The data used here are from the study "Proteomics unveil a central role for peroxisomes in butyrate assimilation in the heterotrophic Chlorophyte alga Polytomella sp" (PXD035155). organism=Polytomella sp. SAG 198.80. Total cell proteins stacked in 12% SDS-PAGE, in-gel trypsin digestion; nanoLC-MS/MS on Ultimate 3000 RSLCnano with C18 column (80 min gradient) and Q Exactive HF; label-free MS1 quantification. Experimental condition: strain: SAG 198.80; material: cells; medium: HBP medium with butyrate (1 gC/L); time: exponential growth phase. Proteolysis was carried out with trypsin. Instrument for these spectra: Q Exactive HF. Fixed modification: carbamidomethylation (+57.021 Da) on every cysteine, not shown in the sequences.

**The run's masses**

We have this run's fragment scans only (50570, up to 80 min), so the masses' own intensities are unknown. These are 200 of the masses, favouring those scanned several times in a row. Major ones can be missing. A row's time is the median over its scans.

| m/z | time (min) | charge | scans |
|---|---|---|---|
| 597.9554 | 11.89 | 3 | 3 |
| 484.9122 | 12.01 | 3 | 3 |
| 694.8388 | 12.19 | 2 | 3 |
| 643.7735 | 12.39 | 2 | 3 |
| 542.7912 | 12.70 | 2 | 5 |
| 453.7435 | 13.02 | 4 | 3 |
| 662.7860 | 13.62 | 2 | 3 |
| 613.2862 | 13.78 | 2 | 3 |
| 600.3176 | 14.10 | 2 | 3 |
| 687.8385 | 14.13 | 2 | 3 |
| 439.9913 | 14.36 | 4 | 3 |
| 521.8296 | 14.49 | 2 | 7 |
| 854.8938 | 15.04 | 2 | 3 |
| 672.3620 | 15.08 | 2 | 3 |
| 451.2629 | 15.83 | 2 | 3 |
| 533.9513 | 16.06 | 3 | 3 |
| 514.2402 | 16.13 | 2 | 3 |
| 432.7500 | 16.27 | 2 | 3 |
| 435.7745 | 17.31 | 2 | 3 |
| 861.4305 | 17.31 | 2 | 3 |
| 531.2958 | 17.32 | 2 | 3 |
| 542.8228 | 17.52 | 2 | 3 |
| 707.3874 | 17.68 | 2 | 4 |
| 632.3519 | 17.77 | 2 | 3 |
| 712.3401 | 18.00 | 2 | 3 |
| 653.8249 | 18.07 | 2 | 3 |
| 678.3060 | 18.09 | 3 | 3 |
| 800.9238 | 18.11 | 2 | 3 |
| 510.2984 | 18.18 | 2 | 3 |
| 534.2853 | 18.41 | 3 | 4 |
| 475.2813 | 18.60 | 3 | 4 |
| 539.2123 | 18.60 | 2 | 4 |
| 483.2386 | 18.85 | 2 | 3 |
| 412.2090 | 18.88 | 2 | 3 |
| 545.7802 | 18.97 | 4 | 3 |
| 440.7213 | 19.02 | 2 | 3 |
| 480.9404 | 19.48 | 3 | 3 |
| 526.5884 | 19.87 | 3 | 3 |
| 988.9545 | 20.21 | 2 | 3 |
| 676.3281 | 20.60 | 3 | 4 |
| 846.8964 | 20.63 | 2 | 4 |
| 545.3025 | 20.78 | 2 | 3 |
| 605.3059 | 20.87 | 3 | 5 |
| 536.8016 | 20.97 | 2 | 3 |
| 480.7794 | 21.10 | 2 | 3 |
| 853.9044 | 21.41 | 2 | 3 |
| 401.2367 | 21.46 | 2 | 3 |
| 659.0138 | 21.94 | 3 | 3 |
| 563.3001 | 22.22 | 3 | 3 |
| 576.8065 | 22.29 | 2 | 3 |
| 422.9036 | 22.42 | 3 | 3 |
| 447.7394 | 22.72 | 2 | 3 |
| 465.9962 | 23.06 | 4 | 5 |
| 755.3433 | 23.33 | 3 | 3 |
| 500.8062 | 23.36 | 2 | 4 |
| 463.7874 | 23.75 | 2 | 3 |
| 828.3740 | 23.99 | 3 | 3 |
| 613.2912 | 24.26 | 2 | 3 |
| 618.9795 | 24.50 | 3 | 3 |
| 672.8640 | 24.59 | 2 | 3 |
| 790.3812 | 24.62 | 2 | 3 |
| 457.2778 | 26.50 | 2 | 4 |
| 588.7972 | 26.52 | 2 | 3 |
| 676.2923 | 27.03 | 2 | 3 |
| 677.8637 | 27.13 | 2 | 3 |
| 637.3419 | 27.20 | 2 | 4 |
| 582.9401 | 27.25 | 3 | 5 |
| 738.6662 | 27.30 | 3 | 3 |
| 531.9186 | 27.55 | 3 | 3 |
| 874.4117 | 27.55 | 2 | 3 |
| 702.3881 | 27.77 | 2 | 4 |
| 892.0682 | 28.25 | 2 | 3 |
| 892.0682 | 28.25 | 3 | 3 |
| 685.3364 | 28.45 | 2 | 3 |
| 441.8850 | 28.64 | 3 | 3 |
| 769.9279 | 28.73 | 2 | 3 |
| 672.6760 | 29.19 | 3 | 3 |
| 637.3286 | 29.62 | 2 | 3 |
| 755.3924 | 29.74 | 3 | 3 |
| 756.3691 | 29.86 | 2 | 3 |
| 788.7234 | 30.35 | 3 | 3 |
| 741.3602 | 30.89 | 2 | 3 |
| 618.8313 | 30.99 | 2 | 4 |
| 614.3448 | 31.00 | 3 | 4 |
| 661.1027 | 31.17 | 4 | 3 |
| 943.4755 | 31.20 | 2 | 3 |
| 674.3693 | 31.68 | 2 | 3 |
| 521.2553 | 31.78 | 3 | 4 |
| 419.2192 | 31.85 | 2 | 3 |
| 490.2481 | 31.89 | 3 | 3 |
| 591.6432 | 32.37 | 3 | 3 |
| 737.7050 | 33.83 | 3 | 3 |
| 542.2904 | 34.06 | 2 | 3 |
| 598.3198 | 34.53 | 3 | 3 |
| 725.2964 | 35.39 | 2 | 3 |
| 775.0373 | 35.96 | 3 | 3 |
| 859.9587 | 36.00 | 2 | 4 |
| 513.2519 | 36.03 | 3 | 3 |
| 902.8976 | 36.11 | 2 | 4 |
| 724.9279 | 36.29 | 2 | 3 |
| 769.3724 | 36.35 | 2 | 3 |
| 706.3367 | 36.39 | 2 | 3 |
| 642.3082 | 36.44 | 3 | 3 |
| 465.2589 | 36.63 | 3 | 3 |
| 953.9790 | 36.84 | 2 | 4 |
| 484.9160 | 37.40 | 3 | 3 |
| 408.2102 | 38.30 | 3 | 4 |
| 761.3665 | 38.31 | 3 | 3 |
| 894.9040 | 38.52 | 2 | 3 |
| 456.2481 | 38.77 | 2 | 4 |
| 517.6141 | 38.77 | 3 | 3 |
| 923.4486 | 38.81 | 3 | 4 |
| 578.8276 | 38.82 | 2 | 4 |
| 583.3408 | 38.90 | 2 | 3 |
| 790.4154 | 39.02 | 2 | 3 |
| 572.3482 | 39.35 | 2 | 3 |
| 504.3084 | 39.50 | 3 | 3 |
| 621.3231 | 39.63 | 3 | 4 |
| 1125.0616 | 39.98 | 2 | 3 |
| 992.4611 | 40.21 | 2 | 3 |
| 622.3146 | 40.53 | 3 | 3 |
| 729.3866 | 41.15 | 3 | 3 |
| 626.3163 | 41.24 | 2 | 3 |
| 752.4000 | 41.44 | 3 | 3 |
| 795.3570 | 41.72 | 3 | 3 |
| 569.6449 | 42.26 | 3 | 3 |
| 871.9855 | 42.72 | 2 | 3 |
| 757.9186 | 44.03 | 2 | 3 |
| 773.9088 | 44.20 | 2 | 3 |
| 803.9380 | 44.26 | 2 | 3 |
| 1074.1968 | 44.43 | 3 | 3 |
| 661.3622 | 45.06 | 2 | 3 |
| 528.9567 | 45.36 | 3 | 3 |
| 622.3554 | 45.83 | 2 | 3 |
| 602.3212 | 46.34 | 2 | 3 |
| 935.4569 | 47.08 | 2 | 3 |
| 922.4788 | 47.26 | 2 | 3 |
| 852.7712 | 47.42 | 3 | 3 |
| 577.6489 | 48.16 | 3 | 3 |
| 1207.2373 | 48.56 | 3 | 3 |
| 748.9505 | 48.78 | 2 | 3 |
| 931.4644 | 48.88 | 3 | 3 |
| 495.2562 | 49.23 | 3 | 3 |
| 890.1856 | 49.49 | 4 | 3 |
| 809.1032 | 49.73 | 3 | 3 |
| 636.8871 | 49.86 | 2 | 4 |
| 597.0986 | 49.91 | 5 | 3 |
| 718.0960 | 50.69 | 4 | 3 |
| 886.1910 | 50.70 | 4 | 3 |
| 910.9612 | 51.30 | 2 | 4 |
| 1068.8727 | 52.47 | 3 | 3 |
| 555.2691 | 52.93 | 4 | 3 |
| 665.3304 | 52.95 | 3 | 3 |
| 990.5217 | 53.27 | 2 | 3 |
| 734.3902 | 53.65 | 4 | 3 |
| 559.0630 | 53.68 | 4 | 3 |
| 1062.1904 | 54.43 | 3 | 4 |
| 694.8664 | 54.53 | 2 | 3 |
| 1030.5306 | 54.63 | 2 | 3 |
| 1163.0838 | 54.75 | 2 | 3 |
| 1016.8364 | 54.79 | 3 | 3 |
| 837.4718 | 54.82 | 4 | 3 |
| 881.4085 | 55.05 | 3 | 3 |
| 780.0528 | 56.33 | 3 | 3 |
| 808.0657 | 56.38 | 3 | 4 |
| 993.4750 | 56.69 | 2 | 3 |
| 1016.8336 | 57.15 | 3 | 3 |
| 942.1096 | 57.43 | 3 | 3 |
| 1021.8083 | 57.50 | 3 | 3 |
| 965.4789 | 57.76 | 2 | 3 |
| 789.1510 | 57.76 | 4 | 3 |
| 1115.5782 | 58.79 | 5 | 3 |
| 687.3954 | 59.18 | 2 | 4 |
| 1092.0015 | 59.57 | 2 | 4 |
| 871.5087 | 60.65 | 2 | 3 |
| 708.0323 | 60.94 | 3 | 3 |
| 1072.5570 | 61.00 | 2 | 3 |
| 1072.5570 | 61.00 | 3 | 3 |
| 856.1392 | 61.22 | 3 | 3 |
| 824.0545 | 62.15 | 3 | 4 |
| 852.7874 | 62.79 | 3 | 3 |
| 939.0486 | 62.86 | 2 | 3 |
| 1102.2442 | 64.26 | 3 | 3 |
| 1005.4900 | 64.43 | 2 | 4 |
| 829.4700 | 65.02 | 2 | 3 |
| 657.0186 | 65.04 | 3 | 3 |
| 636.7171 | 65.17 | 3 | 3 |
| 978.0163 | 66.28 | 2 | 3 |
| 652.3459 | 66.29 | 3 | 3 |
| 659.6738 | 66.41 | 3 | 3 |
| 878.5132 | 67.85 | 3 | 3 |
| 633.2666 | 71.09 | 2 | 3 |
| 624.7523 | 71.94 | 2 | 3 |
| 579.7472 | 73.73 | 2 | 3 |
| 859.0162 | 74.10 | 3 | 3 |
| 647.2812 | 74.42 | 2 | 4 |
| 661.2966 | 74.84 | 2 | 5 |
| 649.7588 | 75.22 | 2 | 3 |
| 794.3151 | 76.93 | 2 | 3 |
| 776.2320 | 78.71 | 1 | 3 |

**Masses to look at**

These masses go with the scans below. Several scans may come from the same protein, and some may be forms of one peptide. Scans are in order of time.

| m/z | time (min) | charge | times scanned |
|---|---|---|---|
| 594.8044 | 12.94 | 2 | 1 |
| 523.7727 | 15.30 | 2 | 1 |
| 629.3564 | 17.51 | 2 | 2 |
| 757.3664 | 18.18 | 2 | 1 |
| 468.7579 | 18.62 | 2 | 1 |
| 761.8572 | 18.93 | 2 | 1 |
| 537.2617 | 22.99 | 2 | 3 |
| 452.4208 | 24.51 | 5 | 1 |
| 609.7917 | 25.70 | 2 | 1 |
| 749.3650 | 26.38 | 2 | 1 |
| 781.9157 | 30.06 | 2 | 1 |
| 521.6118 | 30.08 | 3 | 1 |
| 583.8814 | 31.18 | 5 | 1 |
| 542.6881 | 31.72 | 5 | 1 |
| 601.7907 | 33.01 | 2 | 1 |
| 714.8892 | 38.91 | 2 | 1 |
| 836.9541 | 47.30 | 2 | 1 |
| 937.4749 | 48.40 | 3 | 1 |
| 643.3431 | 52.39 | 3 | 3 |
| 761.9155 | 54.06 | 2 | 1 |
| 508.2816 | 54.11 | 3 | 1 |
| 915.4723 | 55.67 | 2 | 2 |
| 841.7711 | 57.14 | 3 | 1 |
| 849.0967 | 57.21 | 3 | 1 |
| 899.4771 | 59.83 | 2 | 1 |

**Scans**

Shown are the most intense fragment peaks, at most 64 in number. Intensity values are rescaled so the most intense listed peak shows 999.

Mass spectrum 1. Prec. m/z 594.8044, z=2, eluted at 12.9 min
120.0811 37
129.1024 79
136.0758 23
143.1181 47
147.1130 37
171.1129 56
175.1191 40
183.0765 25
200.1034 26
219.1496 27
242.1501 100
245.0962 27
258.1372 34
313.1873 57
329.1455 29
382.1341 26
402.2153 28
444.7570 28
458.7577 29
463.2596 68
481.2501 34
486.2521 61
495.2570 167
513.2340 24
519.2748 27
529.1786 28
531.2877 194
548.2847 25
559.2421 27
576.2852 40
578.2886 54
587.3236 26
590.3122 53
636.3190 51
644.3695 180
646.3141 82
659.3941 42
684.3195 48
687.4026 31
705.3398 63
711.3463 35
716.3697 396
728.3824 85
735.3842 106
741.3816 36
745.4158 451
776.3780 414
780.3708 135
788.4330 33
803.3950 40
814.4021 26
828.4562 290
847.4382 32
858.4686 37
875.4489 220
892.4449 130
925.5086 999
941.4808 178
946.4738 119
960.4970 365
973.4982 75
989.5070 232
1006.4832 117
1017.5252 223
Identified fragments: 925.5086 y9-CH4SO, 745.4158 y7, 828.4562 y8-CH4SO, 989.5070 y9, 531.2877 y5, 644.3695 y6, 495.2570 y9²⁺, 892.4449 y8, 728.3824 y7-NH3, 463.2596 y9-CH4SO²⁺, 486.2521 y9-H2O²⁺, 175.1191 y1, 200.1034 b2, 183.0765 b2-NH3
Putative peptide: AQPM[Oxidation]TLGEAVR (confidence 99%)
From: glycine--tRNA ligase (PPAR00522_LOCUS5943, A0A7S0YAM2, Polytomella parva)

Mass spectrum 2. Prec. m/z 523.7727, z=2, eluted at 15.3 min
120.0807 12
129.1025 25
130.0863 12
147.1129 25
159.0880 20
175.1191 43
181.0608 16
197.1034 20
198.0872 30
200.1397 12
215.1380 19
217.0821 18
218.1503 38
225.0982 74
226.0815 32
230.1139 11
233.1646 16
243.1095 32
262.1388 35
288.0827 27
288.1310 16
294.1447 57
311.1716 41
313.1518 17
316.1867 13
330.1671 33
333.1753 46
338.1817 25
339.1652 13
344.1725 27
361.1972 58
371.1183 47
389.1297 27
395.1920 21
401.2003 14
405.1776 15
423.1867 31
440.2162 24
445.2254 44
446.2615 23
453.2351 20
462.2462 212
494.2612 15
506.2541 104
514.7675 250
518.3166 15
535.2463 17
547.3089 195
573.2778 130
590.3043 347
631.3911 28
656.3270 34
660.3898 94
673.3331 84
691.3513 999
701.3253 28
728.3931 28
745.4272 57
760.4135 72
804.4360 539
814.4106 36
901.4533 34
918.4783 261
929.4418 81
Identified fragments: 691.3513 y5, 804.4360 y6, 590.3043 y4, 918.4783 y7, 514.7675 prec-H2O²⁺, 462.2462 y3, 573.2778 y4-NH3, 225.0982 b2-H2O, 361.1972 y2, 175.1191 y1, 901.4533 y7-NH3, 226.0815 b2-NH3, 243.1095 b2, 344.1725 y2-NH3, 338.1817 b3-H2O, 440.2162 b4-NH3, 215.1380 int. IT, 339.1652 b3-NH3, 230.1139 int. TQ
Putative peptide: QNITQTWR (confidence 99%)
From: glycine--tRNA ligase (PPAR00522_LOCUS5943, A0A7S0YAM2, Polytomella parva)
Further peaks fit a co-eluting peptide: DGDTITIDAK, charge 2, m/z 524.76; its peaks: 147.1129 y1, 218.1503 y2, 288.0827 b3, 333.1753 y3, 389.1297 b4, 446.2615 y4, 547.3089 y5, 660.3898 y6

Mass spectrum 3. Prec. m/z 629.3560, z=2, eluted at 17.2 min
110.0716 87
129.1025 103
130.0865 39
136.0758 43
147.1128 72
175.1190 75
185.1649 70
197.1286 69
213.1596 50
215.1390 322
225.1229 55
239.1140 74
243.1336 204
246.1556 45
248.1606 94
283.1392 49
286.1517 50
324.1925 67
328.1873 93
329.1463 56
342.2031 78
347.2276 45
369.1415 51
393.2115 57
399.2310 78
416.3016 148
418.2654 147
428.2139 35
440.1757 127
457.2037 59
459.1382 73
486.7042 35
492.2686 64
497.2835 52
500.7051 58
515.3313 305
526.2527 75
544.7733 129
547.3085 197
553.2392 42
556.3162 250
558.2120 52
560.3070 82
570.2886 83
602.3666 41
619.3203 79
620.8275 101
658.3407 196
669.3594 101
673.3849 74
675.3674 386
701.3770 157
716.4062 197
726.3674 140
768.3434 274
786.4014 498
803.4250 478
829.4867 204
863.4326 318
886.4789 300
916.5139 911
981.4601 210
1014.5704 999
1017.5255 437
Identified fragments: 916.5139 y8, 786.4014 y7-NH3, 803.4250 y7, 675.3674 y6, 215.1390 a2, 556.3162 y10-NH3²⁺, 243.1336 b2, 547.3085 y5, 658.3407 y6-NH3, 418.2654 y4, 129.1025 y1-H2O, 248.1606 y2, 342.2031 b3, 147.1128 y1, 185.1649 int. IV-CO, 324.1925 b3-H2O, 457.2037 int. QQEA, 393.2115 y7-H2O²⁺, 329.1463 int. QEA, 225.1229 b2-H2O, 213.1596 int. IV, 347.2276 y3, 130.0865 y1-NH3, 428.2139 int. QEAV
Putative peptide: EIVLQQEAVTK (confidence 99%)
From: glycine--tRNA ligase (PPAR00522_LOCUS5943, A0A7S0YAM2, Polytomella parva)

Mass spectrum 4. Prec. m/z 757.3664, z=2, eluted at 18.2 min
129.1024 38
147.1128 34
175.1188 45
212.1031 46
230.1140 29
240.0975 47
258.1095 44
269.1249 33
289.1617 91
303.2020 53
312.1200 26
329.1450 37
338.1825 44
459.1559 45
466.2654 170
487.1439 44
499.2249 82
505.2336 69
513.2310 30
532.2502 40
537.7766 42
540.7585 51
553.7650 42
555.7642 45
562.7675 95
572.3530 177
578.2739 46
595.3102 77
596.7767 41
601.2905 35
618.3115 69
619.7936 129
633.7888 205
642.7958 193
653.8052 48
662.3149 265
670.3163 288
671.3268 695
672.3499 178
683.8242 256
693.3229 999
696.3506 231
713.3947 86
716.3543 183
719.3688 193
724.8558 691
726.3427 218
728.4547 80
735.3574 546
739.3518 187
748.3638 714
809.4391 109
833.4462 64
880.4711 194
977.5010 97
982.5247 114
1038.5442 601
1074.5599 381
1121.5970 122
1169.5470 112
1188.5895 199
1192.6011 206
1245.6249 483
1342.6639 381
Identified fragments: 748.3638 prec-H2O²⁺, 1038.5442 y10, 696.3506 y6, 880.4711 y8, 466.2654 y4, 809.4391 y7, 595.3102 y5, 303.2020 y3, 240.0975 b2-H2O, 578.2739 y5-NH3, 459.1559 b4-NH3, 258.1095 b2, 129.1024 y1-H2O, 329.1450 b3, 147.1128 y1, 230.1140 a2, 312.1200 b3-NH3
Putative peptide: QEAM[Oxidation]GTALTEYGVK (confidence 99%)
From: glycine--tRNA ligase (PPAR00522_LOCUS5943, A0A7S0YAM2, Polytomella parva)

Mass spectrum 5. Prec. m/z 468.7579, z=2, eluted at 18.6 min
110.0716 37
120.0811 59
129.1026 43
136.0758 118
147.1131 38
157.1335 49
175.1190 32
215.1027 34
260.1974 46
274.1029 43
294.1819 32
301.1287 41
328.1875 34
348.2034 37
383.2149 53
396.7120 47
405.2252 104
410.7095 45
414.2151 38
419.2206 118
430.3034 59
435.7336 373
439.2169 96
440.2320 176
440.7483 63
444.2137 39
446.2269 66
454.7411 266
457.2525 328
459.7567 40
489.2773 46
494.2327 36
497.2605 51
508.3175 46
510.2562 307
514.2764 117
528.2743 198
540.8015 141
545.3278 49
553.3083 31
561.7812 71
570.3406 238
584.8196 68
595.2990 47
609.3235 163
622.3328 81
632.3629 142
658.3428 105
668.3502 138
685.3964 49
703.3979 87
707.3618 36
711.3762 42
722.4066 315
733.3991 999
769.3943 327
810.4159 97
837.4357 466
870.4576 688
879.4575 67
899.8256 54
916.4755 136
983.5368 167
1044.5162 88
Identified fragments: 837.4357 y7, 722.4066 y6, 510.2562 y4, 609.3235 y5, 136.0758 imm(Y), 419.2206 y7²⁺, 439.2169 y3, 410.7095 y7-NH3²⁺, 129.1026 y1-H2O, 147.1131 y1, 215.1027 b2, 328.1875 b3
Putative peptide: VDLVAYEK (confidence 99%)
From: glycine--tRNA ligase (PPAR00522_LOCUS5943, A0A7S0YAM2, Polytomella parva)

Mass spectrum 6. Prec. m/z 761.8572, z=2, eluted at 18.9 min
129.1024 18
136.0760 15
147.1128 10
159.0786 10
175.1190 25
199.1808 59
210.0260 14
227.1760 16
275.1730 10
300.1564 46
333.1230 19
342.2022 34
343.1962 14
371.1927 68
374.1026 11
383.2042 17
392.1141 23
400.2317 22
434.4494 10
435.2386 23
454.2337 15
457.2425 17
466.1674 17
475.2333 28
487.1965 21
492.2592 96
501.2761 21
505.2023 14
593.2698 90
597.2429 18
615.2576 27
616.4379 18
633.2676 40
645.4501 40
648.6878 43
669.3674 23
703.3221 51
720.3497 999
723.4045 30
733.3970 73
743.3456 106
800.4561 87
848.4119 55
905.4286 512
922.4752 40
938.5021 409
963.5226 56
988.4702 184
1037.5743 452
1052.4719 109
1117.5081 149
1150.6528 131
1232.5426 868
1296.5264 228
Identified fragments: 720.3497 y6, 1232.5426 y11-CH4SO, 905.4286 y8, 1296.5264 y11, 988.4702 y9-CH4SO, 1117.5081 y10-CH4SO, 1052.4719 y9, 492.2592 y4, 199.1808 a2, 848.4119 y7, 703.3221 y6-NH3, 342.2022 b3, 475.2333 y4-NH3, 175.1190 y1, 435.2386 y3, 392.1141 int. DEM[Oxidation], 333.1230 int. M[Oxidation]GQ, 227.1760 b2, 136.0760 imm(Y), 374.1026 int. DEM[Oxidation]-H2O
Putative peptide: LIDEM[Oxidation]GQPMGPYR (confidence 99%)
From: PPM-type phosphatase domain-containing protein (PPAR00522_LOCUS8103, A0A7S0YI47, Polytomella parva)

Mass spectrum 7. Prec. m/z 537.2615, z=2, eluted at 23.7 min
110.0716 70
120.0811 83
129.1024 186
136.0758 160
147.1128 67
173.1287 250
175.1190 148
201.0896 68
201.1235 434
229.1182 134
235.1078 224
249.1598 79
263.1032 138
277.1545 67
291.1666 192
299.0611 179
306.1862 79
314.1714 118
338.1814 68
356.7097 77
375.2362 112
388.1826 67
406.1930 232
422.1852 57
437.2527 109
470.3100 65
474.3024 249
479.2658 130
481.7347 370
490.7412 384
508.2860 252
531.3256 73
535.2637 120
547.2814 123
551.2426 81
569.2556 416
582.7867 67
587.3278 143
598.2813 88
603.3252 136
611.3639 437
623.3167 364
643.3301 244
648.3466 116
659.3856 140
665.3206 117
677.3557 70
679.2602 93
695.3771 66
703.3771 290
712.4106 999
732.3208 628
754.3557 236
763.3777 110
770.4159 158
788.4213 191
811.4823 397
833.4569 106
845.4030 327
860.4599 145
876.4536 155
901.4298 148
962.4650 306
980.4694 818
Identified fragments: 732.3208 y6, 201.1235 a2, 569.2556 y5, 845.4030 y7, 406.1930 y4, 291.1666 y3, 129.1024 y1-H2O, 136.0758 imm(Y), 229.1182 b2, 551.2426 y5-H2O, 147.1128 y1, 388.1826 y4-H2O
Putative peptide: DLLYYN[Deamidated]GSK (confidence 99%)
From: glycine--tRNA ligase (PPAR00522_LOCUS5943, A0A7S0YAM2, Polytomella parva)

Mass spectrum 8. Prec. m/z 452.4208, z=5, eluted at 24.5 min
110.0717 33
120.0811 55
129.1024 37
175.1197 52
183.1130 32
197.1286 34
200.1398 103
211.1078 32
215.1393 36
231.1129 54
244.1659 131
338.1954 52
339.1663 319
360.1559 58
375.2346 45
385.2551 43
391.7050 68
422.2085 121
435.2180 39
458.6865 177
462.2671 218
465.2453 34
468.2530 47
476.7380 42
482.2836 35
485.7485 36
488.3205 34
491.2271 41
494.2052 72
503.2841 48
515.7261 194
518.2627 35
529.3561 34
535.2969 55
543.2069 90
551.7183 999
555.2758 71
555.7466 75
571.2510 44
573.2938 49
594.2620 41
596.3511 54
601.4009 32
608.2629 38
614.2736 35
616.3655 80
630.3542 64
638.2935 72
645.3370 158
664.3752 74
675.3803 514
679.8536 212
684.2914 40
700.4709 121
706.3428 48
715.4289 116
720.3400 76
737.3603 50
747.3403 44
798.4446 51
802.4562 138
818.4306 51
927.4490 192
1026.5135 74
Identified fragments: 927.4490 y8, 244.1659 y2, 720.3400 y12²⁺, 1026.5135 y9, 360.1559 b3-H2O, 120.0811 imm(F), 596.3511 y5, 468.2530 y4, 608.2629 b10-NH3²⁺, 129.1024 y1-H2O, 518.2627 y13³⁺, 110.0717 imm(H)
Putative peptide: EFTQAEIEHFVSEDKSHPK (confidence 90%)
From: glycine--tRNA ligase (PPAR00522_LOCUS5943, A0A7S0YAM2, Polytomella parva)

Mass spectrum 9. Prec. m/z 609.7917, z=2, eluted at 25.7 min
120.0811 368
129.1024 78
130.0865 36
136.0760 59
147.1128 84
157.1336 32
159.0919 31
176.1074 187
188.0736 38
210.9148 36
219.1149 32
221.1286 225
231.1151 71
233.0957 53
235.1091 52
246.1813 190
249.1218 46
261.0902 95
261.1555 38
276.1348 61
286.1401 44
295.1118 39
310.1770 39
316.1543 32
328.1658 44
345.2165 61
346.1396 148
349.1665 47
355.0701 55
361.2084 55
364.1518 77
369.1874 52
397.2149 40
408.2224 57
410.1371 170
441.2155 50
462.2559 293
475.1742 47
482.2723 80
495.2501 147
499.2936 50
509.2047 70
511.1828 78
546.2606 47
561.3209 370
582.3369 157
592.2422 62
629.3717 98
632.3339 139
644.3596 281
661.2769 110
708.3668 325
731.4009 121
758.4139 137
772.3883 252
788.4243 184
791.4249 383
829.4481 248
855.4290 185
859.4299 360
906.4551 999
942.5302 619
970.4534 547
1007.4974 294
Identified fragments: 906.4551 y8-CH4SO, 970.4534 y8, 791.4249 y7-CH4SO, 561.3209 y5, 120.0811 imm(F), 708.3668 y6, 462.2559 y4, 644.3596 y6-CH4SO, 221.1286 a2, 246.1813 y2, 855.4290 y7, 410.1371 int. DFM[Oxidation], 346.1396 b3-H2O, 147.1128 y1, 511.1828 int. TDFM[Oxidation], 129.1024 y1-H2O, 364.1518 b3, 231.1151 b2-H2O, 509.2047 int. DFM[Oxidation]V, 361.2084 y3, 249.1218 b2, 130.0865 y1-NH3
Putative peptide: FTDFM[Oxidation]VTDVK (confidence 99%)
From: glycine--tRNA ligase (PPAR00522_LOCUS5943, A0A7S0YAM2, Polytomella parva)

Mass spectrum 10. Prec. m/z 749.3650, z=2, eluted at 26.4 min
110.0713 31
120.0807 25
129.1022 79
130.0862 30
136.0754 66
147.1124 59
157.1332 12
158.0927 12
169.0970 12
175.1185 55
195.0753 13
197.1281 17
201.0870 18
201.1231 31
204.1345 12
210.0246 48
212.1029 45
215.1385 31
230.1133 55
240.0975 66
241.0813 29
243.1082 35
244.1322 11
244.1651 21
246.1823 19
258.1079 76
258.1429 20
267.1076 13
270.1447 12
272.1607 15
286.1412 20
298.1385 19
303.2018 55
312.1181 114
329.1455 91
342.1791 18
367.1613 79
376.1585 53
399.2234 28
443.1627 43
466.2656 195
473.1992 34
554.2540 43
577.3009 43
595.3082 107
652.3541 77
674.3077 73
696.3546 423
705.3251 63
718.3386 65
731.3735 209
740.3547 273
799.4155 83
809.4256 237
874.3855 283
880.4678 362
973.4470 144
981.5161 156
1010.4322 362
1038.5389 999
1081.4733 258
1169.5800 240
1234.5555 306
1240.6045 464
Against scan 4, this peptide measures about 16.00 Da lighter. Shared peaks include that scan's y1, y3, y4, y5, y6, y7, y8 and y10.
Identified fragments: 1038.5389 y10, 1240.6045 y12, 696.3546 y6, 880.4678 y8, 1234.5555 b12-H2O, 740.3547 prec-H2O²⁺, 1169.5800 y11, 809.4256 y7, 466.2656 y4, 981.5161 y9, 312.1181 b3-NH3, 595.3082 y5, 329.1455 b3, 129.1022 y1-H2O, 258.1079 b2, 240.0975 b2-H2O, 136.0754 imm(Y), 147.1124 y1, 303.2018 y3, 230.1133 a2, 443.1627 b4-NH3, 577.3009 y5-H2O, 215.1385 int. LT, 130.0862 y1-NH3, 241.0813 b2-NH3, 246.1823 y2, 201.0870 int. EA, 197.1281 int. LT-H2O
Putative peptide: QEAMGTALTEYGVK (confidence 99%)
From: glycine--tRNA ligase (PPAR00522_LOCUS5943, A0A7S0YAM2, Polytomella parva)

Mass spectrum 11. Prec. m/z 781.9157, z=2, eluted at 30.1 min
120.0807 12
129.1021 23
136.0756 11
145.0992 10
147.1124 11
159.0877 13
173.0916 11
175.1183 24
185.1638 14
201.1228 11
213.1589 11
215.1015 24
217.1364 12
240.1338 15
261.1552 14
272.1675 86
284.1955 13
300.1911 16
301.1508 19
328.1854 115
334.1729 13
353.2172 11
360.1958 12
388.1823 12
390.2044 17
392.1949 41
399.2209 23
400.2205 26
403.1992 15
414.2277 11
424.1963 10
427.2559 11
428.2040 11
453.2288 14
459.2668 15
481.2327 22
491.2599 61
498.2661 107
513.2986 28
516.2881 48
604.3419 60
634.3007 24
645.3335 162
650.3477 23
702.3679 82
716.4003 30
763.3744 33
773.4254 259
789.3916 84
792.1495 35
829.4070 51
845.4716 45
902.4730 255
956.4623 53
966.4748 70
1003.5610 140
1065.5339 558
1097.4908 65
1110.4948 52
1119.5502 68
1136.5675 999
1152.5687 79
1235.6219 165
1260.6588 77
Relative to scan 5, this peptide measures about 626.32 Da heavier. Shared peaks include scan 5's b2 and b3. Shifted by that mass: scan 5's y1 to 773.4254 (y6 here), y3 to 1065.5339 (y8 here), y4 to 1136.5675 (y9 here).
Identified fragments: 1136.5675 y9, 1065.5339 y8, 773.4254 y6, 902.4730 y7, 645.3335 y5, 328.1854 b3, 498.2661 y4, 272.1675 y2, 1119.5502 y9-NH3, 215.1015 b2, 175.1183 y1, 399.2209 int. DLVA, 481.2327 y4-NH3, 300.1911 a3, 185.1638 int. LV-CO, 284.1955 int. LVA, 334.1729 int. VAY, 120.0807 imm(F), 213.1589 int. LV, 136.0756 imm(Y), 427.2559 b4
Putative peptide: VDLVAYEKFPEPR (confidence 99%)
From: glycine--tRNA ligase (PPAR00522_LOCUS5943, A0A7S0YAM2, Polytomella parva)
Further peaks fit a co-eluting peptide: TAQSGLGTAAVIVMNK, charge 2, m/z 780.92; its peaks: 147.1124 y1, 173.0916 b2, 261.1552 y2, 301.1508 b3, 388.1823 b4, 392.1949 y3, 491.2599 y4, 604.3419 y5, 1003.5610 y10

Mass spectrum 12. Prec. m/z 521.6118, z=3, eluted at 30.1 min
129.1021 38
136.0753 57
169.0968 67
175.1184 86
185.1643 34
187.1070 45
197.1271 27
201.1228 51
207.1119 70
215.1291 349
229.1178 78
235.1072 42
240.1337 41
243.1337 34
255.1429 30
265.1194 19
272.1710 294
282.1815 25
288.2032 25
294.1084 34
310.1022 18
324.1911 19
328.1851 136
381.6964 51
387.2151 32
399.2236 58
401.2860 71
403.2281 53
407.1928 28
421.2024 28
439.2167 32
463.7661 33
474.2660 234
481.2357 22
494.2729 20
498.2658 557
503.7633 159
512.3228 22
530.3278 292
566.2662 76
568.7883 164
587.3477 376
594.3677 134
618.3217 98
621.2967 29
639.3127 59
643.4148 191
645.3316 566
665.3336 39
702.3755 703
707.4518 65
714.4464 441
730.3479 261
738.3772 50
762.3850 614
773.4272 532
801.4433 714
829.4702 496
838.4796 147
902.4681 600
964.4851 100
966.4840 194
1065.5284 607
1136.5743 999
Same neutral mass as scan 11, in a different charge state and at about the same time. Recurring here: scan 11's y1, y2, y4, y5, y6, y7, y8 and y9.
Identified fragments: 1136.5743 y9, 1065.5284 y8, 902.4681 y7, 645.3316 y5, 498.2658 y4, 773.4272 y6, 272.1710 y2, 568.7883 y9²⁺, 328.1851 b3, 618.3217 y10²⁺, 175.1184 y1, 229.1178 int. DL, 207.1119 int. AY-CO, 399.2236 int. DLVA, 136.0753 imm(Y), 201.1228 int. DL-CO, 187.1070 a2, 235.1072 int. AY, 387.2151 y6²⁺, 255.1429 y2-NH3, 481.2357 y4-NH3
Putative peptide: VDLVAYEKFPEPR (confidence 99%)
From: glycine--tRNA ligase (PPAR00522_LOCUS5943, A0A7S0YAM2, Polytomella parva)

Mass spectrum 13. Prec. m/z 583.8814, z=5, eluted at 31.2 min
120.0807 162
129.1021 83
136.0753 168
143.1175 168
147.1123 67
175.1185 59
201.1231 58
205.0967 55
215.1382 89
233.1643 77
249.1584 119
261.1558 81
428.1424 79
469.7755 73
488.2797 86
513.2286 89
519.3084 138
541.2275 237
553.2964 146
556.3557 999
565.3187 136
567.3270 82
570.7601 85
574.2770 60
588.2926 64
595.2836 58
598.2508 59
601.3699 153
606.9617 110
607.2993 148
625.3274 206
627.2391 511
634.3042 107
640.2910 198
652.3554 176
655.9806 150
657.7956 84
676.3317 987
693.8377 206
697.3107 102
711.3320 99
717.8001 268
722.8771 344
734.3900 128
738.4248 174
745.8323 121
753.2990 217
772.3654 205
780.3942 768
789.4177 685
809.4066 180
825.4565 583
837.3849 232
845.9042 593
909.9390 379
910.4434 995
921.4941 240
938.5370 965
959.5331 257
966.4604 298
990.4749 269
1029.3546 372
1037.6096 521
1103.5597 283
Identified fragments: 780.3942 y15²⁺, 845.9042 y16²⁺, 909.9390 y18²⁺, 722.8771 y14²⁺, 959.5331 y9, 837.3849 y16-NH3²⁺, 652.3554 y6, 136.0753 imm(Y), 120.0807 imm(F), 655.9806 y19³⁺, 607.2993 y18³⁺ M+1, 553.2964 y5, 249.1584 a2, 606.9617 y18³⁺, 129.1021 y1-H2O, 147.1123 y1
Putative peptide: YITEDQSLFGAMDGHGPHGHLVSGYVK (confidence 90%)
From: PPM-type phosphatase domain-containing protein (PPAR00522_LOCUS8103, A0A7S0YI47, Polytomella parva)

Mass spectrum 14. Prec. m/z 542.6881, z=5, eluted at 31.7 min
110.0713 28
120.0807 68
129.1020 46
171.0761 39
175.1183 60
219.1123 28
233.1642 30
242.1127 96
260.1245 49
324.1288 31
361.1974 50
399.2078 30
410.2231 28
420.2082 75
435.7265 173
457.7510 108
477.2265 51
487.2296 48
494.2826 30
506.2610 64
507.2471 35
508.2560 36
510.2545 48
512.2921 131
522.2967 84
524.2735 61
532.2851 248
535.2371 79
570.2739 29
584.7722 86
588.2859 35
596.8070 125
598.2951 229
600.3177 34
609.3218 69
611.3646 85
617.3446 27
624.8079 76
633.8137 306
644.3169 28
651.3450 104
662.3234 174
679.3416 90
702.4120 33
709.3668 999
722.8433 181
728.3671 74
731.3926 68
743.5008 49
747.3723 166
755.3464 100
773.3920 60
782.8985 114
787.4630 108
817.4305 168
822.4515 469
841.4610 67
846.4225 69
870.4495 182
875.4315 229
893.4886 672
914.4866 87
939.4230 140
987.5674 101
Identified fragments: 822.4515 y15²⁺, 633.8137 b11²⁺, 532.2851 b5-H2O, 598.2951 b10²⁺, 651.3450 a6, 987.5674 y9, 679.3416 b6, 624.8079 b11-H2O²⁺, 420.2082 y4, 609.3218 y11²⁺, 731.3926 y7, 477.2265 b8²⁺, 129.1020 y1-H2O, 600.3177 y11-H2O²⁺, 324.1288 b3, 219.1123 b4²⁺, 110.0713 imm(H)
Putative peptide: ADHLLEHHLEALLDDKKTPLSADK (confidence 90%)
From: glycine--tRNA ligase (PPAR00522_LOCUS5943, A0A7S0YAM2, Polytomella parva)

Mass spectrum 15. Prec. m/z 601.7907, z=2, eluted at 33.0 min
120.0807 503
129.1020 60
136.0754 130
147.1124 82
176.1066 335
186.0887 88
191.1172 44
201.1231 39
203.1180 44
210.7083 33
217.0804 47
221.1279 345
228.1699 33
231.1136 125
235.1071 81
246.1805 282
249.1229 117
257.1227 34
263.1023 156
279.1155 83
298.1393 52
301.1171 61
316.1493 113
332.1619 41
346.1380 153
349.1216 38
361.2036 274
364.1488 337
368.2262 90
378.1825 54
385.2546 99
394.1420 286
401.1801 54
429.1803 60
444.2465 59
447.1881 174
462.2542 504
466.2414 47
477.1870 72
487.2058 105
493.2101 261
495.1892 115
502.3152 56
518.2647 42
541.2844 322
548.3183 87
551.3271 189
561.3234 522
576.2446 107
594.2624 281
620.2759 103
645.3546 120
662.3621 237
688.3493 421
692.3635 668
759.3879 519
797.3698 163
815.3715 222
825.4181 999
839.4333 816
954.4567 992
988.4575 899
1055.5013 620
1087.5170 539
Compared with scan 9, this peptide measures about 16.00 Da lighter. The peaks in common include that scan's b2, b3, y1, y2, y3, y4 and y5. Moved by the same mass: scan 9's y6 to 692.3635, y7 to 839.4333, y8 to 954.4567.
Identified fragments: 954.4567 y8, 839.4333 y7, 692.3635 y6, 1055.5013 y9, 561.3234 y5, 462.2542 y4, 120.0807 imm(F), 221.1279 a2, 364.1488 b3, 394.1420 int. DFM, 246.1805 y2, 361.2036 y3, 493.2101 b4-H2O, 447.1881 int. MVTD, 263.1023 int. DF, 346.1380 b3-H2O, 231.1136 b2-H2O, 249.1229 b2, 495.1892 int. TDFM, 316.1493 int. VTD, 279.1155 int. FM, 147.1124 y1, 235.1071 int. DF-CO, 129.1020 y1-H2O, 444.2465 y4-H2O, 378.1825 int. FMV, 298.1393 int. VTD-H2O, 217.0804 int. TD, 332.1619 int. MVT, 201.1231 int. VT, 228.1699 y2-H2O
Putative peptide: FTDFMVTDVK (confidence 99%)
From: glycine--tRNA ligase (PPAR00522_LOCUS5943, A0A7S0YAM2, Polytomella parva)

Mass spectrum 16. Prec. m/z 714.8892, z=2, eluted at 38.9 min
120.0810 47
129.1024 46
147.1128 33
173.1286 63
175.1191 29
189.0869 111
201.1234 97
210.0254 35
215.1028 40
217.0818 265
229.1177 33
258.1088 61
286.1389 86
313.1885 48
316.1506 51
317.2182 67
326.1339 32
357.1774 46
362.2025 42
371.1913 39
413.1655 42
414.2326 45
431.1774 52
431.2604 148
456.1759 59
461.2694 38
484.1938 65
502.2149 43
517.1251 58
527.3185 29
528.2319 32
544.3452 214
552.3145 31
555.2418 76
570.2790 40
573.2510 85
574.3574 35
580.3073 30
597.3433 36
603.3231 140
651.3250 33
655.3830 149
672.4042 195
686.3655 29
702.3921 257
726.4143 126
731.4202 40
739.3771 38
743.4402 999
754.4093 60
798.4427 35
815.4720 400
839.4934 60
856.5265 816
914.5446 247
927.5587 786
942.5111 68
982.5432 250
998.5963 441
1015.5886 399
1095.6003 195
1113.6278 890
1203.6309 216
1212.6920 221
Identified fragments: 743.4402 y7, 1113.6278 y11, 856.5265 y8, 927.5587 y9, 998.5963 y10, 217.0818 b2, 1212.6920 y12, 544.3452 y5, 672.4042 y6, 655.3830 y6-NH3, 431.2604 y4, 726.4143 y7-NH3, 189.0869 a2, 201.1234 int. EV-CO, 286.1389 int. VDA, 573.2510 b6, 555.2418 b6-H2O, 317.2182 y3, 258.1088 int. DAA, 839.4934 y8-NH3, 431.1774 b4, 316.1506 b3, 313.1885 int. IAQ, 129.1024 y1-H2O, 357.1774 int. VDAA, 414.2326 y4-NH3, 502.2149 b5, 413.1655 b4-H2O, 215.1028 int. VD, 371.1913 int. DAAI, 229.1177 int. EV, 147.1128 y1, 527.3185 y5-NH3
Putative peptide: SEVDAAIAQLNGLK (confidence 99%)
From: glycine--tRNA ligase (PPAR00522_LOCUS5943, A0A7S0YAM2, Polytomella parva)

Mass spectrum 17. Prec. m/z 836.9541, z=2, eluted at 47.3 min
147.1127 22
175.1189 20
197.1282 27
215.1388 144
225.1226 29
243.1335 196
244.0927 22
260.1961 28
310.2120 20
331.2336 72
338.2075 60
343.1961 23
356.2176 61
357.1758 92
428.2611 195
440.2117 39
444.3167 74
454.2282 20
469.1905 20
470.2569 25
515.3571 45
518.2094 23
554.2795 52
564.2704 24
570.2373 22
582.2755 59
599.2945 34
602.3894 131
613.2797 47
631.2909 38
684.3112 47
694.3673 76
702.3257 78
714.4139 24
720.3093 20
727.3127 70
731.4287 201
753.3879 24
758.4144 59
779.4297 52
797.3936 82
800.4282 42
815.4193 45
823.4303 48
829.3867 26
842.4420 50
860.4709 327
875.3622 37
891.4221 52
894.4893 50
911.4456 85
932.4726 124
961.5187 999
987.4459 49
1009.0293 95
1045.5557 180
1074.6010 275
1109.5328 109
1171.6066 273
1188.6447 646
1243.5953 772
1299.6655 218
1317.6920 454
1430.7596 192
Identified fragments: 961.5187 y9, 1188.6447 y11, 1317.6920 y12, 860.4709 y8, 1074.6010 y10, 1299.6655 y12-H2O, 731.4287 y7, 243.1335 b2, 1430.7596 y13, 215.1388 a2, 602.3894 y6, 357.1758 int. LEN, 444.3167 y4, 331.2336 y3, 356.2176 b3, 338.2075 b3-H2O, 582.2755 b5-NH3, 515.3571 y5, 225.1226 b2-H2O, 260.1961 y2, 470.2569 int. LLEN, 343.1961 int. SALA, 244.0927 int. EN, 147.1127 y1
Putative peptide: ELLENLTEESALALK (confidence 99%)
From: glycine--tRNA ligase (PPAR00522_LOCUS5943, A0A7S0YAM2, Polytomella parva)

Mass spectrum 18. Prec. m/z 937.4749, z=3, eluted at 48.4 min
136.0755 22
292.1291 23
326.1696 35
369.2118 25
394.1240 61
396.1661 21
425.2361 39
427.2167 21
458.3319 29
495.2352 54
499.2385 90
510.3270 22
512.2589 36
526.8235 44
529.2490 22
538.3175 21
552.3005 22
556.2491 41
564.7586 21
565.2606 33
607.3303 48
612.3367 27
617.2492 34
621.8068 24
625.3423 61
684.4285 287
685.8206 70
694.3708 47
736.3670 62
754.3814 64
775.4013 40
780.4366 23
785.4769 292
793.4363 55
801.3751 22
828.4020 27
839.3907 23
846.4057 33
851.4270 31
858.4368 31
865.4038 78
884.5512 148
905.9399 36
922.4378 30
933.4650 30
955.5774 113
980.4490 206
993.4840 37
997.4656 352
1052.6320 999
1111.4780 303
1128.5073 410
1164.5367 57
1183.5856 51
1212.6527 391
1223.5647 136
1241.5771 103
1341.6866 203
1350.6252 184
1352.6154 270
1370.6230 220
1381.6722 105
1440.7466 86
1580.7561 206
Identified fragments: 1052.6320 y10, 1128.5073 b9, 1212.6527 y11, 997.4656 b8, 1111.4780 b9-NH3, 785.4769 y7, 684.4285 y6, 1352.6154 b11-H2O, 1370.6230 b11, 980.4490 b8-NH3, 1580.7561 b13-H2O, 1341.6866 y12, 884.5512 y8, 1223.5647 b10-H2O, 955.5774 y9, 1241.5771 b10, 499.2385 b8²⁺, 1440.7466 y13, 865.4038 b7-H2O, 685.8206 b11²⁺, 754.3814 b6, 736.3670 b6-H2O, 625.3423 b5, 495.2352 b4-NH3, 607.3303 b5-H2O, 526.8235 y10²⁺, 556.2491 b9-NH3²⁺, 425.2361 int. PEVV, 512.2589 b4, 326.1696 int. PEV, 458.3319 y4, 369.2118 int. PAVT, 564.7586 b9²⁺, 396.1661 b3-NH3, 427.2167 int. VTPE, 538.3175 int. PEVVL
Putative peptide: QHFVLEENMLEVECPAVTPEVVLK (confidence 99%)
From: glycine--tRNA ligase (PPAR00522_LOCUS5943, A0A7S0YAM2, Polytomella parva)

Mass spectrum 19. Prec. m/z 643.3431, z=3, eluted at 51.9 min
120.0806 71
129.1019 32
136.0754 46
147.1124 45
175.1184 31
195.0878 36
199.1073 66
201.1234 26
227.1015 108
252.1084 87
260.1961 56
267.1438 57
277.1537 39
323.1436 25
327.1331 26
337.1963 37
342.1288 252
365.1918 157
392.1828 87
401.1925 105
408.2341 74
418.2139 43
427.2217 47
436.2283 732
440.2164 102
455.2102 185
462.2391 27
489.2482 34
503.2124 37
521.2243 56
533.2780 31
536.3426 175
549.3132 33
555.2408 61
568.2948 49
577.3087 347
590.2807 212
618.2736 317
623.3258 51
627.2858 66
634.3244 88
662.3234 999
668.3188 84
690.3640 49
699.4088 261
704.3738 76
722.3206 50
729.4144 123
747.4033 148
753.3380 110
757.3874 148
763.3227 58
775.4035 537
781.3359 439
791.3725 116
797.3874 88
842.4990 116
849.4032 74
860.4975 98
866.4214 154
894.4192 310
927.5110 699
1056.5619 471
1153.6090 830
Identified fragments: nothing assigned
Putative peptide: unassigned

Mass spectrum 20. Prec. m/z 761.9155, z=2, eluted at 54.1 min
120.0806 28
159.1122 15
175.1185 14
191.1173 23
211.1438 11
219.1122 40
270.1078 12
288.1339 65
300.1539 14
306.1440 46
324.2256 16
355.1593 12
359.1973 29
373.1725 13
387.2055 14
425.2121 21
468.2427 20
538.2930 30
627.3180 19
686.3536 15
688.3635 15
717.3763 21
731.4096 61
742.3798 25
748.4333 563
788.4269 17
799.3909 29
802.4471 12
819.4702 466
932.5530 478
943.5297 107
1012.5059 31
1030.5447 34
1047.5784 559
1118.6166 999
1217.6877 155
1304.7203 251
Identified fragments: 1118.6166 y10, 748.4333 y6, 1047.5784 y9, 932.5530 y8, 819.4702 y7, 1304.7203 y12, 1217.6877 y11, 288.1339 b3-H2O, 731.4096 y6-NH3, 306.1440 b3, 219.1122 b2, 1030.5447 y9-NH3, 538.2930 y4, 120.0806 imm(F), 191.1173 a2, 425.2121 y3, 324.2256 int. PLL, 686.3536 b7-H2O, 387.2055 b4-H2O, 300.1539 int. ADL, 175.1185 y1, 373.1725 int. SVAD, 802.4471 y7-NH3, 211.1438 int. PL
Putative peptide: FASVADLAPLLYSR (confidence 99%)
From: glycine--tRNA ligase (PPAR00522_LOCUS5943, A0A7S0YAM2, Polytomella parva)

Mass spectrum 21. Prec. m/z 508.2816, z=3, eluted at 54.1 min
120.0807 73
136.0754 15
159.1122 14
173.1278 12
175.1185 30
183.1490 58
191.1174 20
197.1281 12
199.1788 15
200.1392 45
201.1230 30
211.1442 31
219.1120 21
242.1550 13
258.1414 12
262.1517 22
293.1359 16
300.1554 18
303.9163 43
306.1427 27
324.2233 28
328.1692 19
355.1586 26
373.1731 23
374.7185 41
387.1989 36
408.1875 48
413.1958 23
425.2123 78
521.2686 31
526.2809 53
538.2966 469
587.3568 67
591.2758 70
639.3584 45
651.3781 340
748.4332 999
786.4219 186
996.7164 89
The same neutral mass as scan 20, in a different charge state and at about the same time. Shared peaks include that scan's b2, b3, y1, y3, y4 and y6.
Identified fragments: 748.4332 y6, 538.2966 y4, 651.3781 y5, 425.2123 y3, 120.0807 imm(F), 591.2758 b6, 183.1490 int. PL-CO, 408.1875 y3-NH3, 374.7185 y6²⁺, 387.1989 b4-H2O, 211.1442 int. PL, 521.2686 y4-NH3, 175.1185 y1, 306.1427 b3, 373.1731 int. SVAD, 262.1517 y2, 219.1120 b2, 191.1174 a2, 300.1554 int. ADL, 136.0754 imm(Y), 258.1414 int. ASV
Putative peptide: FASVADLAPLLYSR (confidence 99%)
From: glycine--tRNA ligase (PPAR00522_LOCUS5943, A0A7S0YAM2, Polytomella parva)

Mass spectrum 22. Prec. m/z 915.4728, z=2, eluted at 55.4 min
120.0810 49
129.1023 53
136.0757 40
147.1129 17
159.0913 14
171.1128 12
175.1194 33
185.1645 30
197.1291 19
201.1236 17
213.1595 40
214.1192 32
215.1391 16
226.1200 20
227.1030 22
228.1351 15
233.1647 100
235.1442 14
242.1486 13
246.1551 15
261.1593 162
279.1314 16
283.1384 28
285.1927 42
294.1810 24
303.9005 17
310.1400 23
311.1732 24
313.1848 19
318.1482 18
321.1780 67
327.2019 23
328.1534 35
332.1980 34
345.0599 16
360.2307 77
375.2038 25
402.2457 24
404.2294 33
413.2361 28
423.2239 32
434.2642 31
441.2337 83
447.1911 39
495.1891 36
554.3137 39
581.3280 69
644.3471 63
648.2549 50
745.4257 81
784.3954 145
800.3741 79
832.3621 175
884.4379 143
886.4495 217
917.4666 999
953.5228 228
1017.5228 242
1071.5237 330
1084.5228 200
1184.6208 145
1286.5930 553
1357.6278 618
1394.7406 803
Identified fragments: 1357.6278 y12, 1286.5930 y11, 1084.5228 y9, 261.1593 b2, 233.1647 a2, 360.2307 b3, 581.3280 y5, 321.1780 y3, 129.1023 y1-H2O, 120.0810 imm(F), 447.1911 int. VW[Dioxidation]E, 495.1891 int. W[Dioxidation]EF, 434.2642 y4, 147.1129 y1, 159.0913 imm(W)
Putative peptide: FIVLASDGVW[Dioxidation]EFISSK (confidence 85%); or something unlisted (confidence 15%)
From: PPM-type phosphatase domain-containing protein (PPAR00522_LOCUS8103, A0A7S0YI47, Polytomella parva)

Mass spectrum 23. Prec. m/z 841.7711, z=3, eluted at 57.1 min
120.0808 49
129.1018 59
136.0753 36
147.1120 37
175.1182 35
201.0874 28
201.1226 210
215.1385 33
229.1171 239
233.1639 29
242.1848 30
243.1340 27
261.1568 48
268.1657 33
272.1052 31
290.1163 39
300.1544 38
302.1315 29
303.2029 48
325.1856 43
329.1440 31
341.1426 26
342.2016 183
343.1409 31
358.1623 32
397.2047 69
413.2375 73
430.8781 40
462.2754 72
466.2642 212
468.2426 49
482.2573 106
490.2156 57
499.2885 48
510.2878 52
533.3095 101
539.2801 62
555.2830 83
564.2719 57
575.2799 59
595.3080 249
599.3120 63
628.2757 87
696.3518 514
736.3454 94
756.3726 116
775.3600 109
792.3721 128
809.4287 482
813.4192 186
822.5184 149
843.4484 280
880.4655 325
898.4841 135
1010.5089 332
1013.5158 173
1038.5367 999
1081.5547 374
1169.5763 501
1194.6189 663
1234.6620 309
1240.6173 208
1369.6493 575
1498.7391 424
Compared with scan 10, the neutral mass is about 1025.58 Da heavier. Recurring here: that scan's y4, y5, y6, y7, y8, y10, y11 and y12.
Identified fragments: 1038.5367 y10, 1369.6493 y13, 696.3518 y6, 1169.5763 y11, 809.4287 y7, 880.4655 y8, 595.3080 y5, 229.1171 b2, 466.2642 y4, 201.1226 a2, 1240.6173 y12, 813.4192 y15²⁺, 342.2016 b3, 898.4841 b9, 482.2573 b5-H2O, 413.2375 b4, 129.1018 y1-H2O, 499.2885 int. ELKQ, 303.2029 y3, 290.1163 int. MGT, 300.1544 int. GEL, 147.1120 y1, 136.0753 imm(Y), 215.1385 int. LT, 329.1440 int. QEA, 272.1052 int. MGT-H2O, 242.1848 int. LK, 201.0874 int. EA, 243.1340 int. EL
Putative peptide: DLLASVGELKQEAMGTALTEYGVK (confidence 98%)
From: glycine--tRNA ligase (PPAR00522_LOCUS5943, A0A7S0YAM2, Polytomella parva)

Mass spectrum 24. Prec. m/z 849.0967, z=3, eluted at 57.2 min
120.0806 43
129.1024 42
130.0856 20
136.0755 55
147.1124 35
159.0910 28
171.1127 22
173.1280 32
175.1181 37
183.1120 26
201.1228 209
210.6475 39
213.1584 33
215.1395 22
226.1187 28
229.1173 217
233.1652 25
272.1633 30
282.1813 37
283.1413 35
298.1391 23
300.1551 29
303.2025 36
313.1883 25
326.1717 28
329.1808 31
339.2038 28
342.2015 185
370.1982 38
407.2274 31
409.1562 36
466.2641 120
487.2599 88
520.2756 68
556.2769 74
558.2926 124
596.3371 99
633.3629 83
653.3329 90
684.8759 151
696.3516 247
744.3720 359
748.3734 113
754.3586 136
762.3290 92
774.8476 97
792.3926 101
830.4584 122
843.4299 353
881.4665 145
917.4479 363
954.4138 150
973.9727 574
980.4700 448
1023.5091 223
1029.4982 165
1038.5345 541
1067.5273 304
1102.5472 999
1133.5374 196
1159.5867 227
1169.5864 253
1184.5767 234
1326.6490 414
Identified fragments: 1102.5472 y21²⁺, 973.9727 y18²⁺, 1038.5345 y10, 843.4299 prec-NH3³⁺, 1169.5864 y11, 696.3516 y6, 1159.5867 b11-NH3, 1023.5091 y19²⁺, 229.1173 b2, 201.1228 a2, 342.2015 b3, 466.2641 y4, 653.3329 b12²⁺, 136.0755 imm(Y), 129.1024 y1-H2O, 303.2025 y3, 147.1124 y1, 215.1395 int. LT, 130.0856 y1-NH3
Putative peptide: DLLASVGELKQEAMGTALTEYGVK with a sodium ion in place of a proton (+21.982 Da) (unlocalised) (confidence 40%); or something unlisted (confidence 60%)
From: glycine--tRNA ligase (PPAR00522_LOCUS5943, A0A7S0YAM2, Polytomella parva), if the peptide is right

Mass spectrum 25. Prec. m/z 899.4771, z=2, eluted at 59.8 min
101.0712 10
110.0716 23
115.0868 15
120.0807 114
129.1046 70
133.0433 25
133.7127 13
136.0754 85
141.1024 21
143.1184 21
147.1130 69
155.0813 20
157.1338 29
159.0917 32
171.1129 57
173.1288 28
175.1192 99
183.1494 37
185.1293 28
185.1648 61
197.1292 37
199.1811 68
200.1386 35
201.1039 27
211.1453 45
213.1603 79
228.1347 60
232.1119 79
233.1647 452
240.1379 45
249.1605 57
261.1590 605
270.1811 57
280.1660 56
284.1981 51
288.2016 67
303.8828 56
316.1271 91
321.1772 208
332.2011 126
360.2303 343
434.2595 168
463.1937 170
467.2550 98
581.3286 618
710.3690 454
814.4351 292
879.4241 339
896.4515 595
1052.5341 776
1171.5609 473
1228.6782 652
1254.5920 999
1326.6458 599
Against scan 22, this peptide measures about 31.99 Da lighter. Shared peaks include that scan's b2, b3, y1, y3, y4 and y5. Shifted by that mass: that scan's y9 to 1052.5341, y11 to 1254.5920.
Identified fragments: 1254.5920 y11, 1052.5341 y9, 581.3286 y5, 261.1590 b2, 896.4515 y7, 710.3690 y6, 233.1647 a2, 360.2303 b3, 879.4241 y7-NH3, 321.1772 y3, 463.1937 int. WEF, 434.2595 y4, 120.0807 imm(F), 316.1271 int. WE, 213.1603 int. IV, 147.1130 y1, 185.1648 int. IV-CO, 284.1981 int. VLA, 159.0917 imm(W), 157.1338 int. LA-CO, 185.1293 int. LA
Putative peptide: FIVLASDGVWEFISSK (confidence 99%)
From: PPM-type phosphatase domain-containing protein (PPAR00522_LOCUS8103, A0A7S0YI47, Polytomella parva)

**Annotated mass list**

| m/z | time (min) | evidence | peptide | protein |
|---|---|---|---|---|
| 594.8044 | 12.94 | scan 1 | AQPM[Oxidation]TLGEAVR | glycine--tRNA ligase (A0A7S0YAM2) |
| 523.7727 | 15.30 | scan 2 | QNITQTWR | glycine--tRNA ligase (A0A7S0YAM2) |
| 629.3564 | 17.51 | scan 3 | EIVLQQEAVTK | glycine--tRNA ligase (A0A7S0YAM2) |
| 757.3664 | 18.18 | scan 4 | QEAM[Oxidation]GTALTEYGVK | glycine--tRNA ligase (A0A7S0YAM2) |
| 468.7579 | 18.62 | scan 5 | VDLVAYEK | glycine--tRNA ligase (A0A7S0YAM2) |
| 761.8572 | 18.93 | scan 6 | LIDEM[Oxidation]GQPMGPYR | PPM-type phosphatase domain-containing protein (A0A7S0YI47) |
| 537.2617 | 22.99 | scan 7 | DLLYYN[Deamidated]GSK | glycine--tRNA ligase (A0A7S0YAM2) |
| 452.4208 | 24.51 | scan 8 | EFTQAEIEHFVSEDKSHPK | glycine--tRNA ligase (A0A7S0YAM2) |
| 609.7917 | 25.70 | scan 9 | FTDFM[Oxidation]VTDVK | glycine--tRNA ligase (A0A7S0YAM2) |
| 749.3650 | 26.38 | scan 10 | QEAMGTALTEYGVK | glycine--tRNA ligase (A0A7S0YAM2) |
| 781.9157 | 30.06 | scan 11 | VDLVAYEKFPEPR | glycine--tRNA ligase (A0A7S0YAM2) |
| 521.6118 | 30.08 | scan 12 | VDLVAYEKFPEPR | glycine--tRNA ligase (A0A7S0YAM2) |
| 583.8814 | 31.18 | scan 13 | YITEDQSLFGAMDGHGPHGHLVSGYVK | PPM-type phosphatase domain-containing protein (A0A7S0YI47) |
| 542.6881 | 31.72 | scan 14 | ADHLLEHHLEALLDDKKTPLSADK | glycine--tRNA ligase (A0A7S0YAM2) |
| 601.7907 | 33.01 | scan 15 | FTDFMVTDVK | glycine--tRNA ligase (A0A7S0YAM2) |
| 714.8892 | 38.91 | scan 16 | SEVDAAIAQLNGLK | glycine--tRNA ligase (A0A7S0YAM2) |
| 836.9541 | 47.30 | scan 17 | ELLENLTEESALALK | glycine--tRNA ligase (A0A7S0YAM2) |
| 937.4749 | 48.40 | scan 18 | QHFVLEENMLEVECPAVTPEVVLK | glycine--tRNA ligase (A0A7S0YAM2) |
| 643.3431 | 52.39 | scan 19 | unlabelled | - |
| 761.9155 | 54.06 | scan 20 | FASVADLAPLLYSR | glycine--tRNA ligase (A0A7S0YAM2) |
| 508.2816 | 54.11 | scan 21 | FASVADLAPLLYSR | glycine--tRNA ligase (A0A7S0YAM2) |
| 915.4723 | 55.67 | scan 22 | FIVLASDGVW[Dioxidation]EFISSK | PPM-type phosphatase domain-containing protein (A0A7S0YI47) |
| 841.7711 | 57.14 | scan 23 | DLLASVGELKQEAMGTALTEYGVK | glycine--tRNA ligase (A0A7S0YAM2) |
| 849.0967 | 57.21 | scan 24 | DLLASVGELKQEAMGTALTEYGVK + a sodium ion in place of a proton (+21.982 Da) (site open) (only a guess) | glycine--tRNA ligase (A0A7S0YAM2), if the peptide is right |
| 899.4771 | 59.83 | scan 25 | FIVLASDGVWEFISSK | PPM-type phosphatase domain-containing protein (A0A7S0YI47) |

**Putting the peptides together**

- Scans 1, 2, 3, 4, 5, 7, 8, 9, 10, 11, 12, 14, 15, 16, 17, 18, 20, 21 and 23: 15 peptides of glycine--tRNA ligase (PPAR00522_LOCUS5943, A0A7S0YAM2, Polytomella parva). These scans cover residues 8-18, 38-51, 115-146, 154-163, 170-193, 199-222, 268-276, 303-335, 345-355, 436-448 and 475-489 of its 505 residues. Scan 24 may belong here too.
- Scans 6, 13, 22 and 25: 3 peptides of PPM-type phosphatase domain-containing protein (PPAR00522_LOCUS8103, A0A7S0YI47, Polytomella parva). These scans cover residues 181-207, 313-325 and 369-384 of its 438 residues.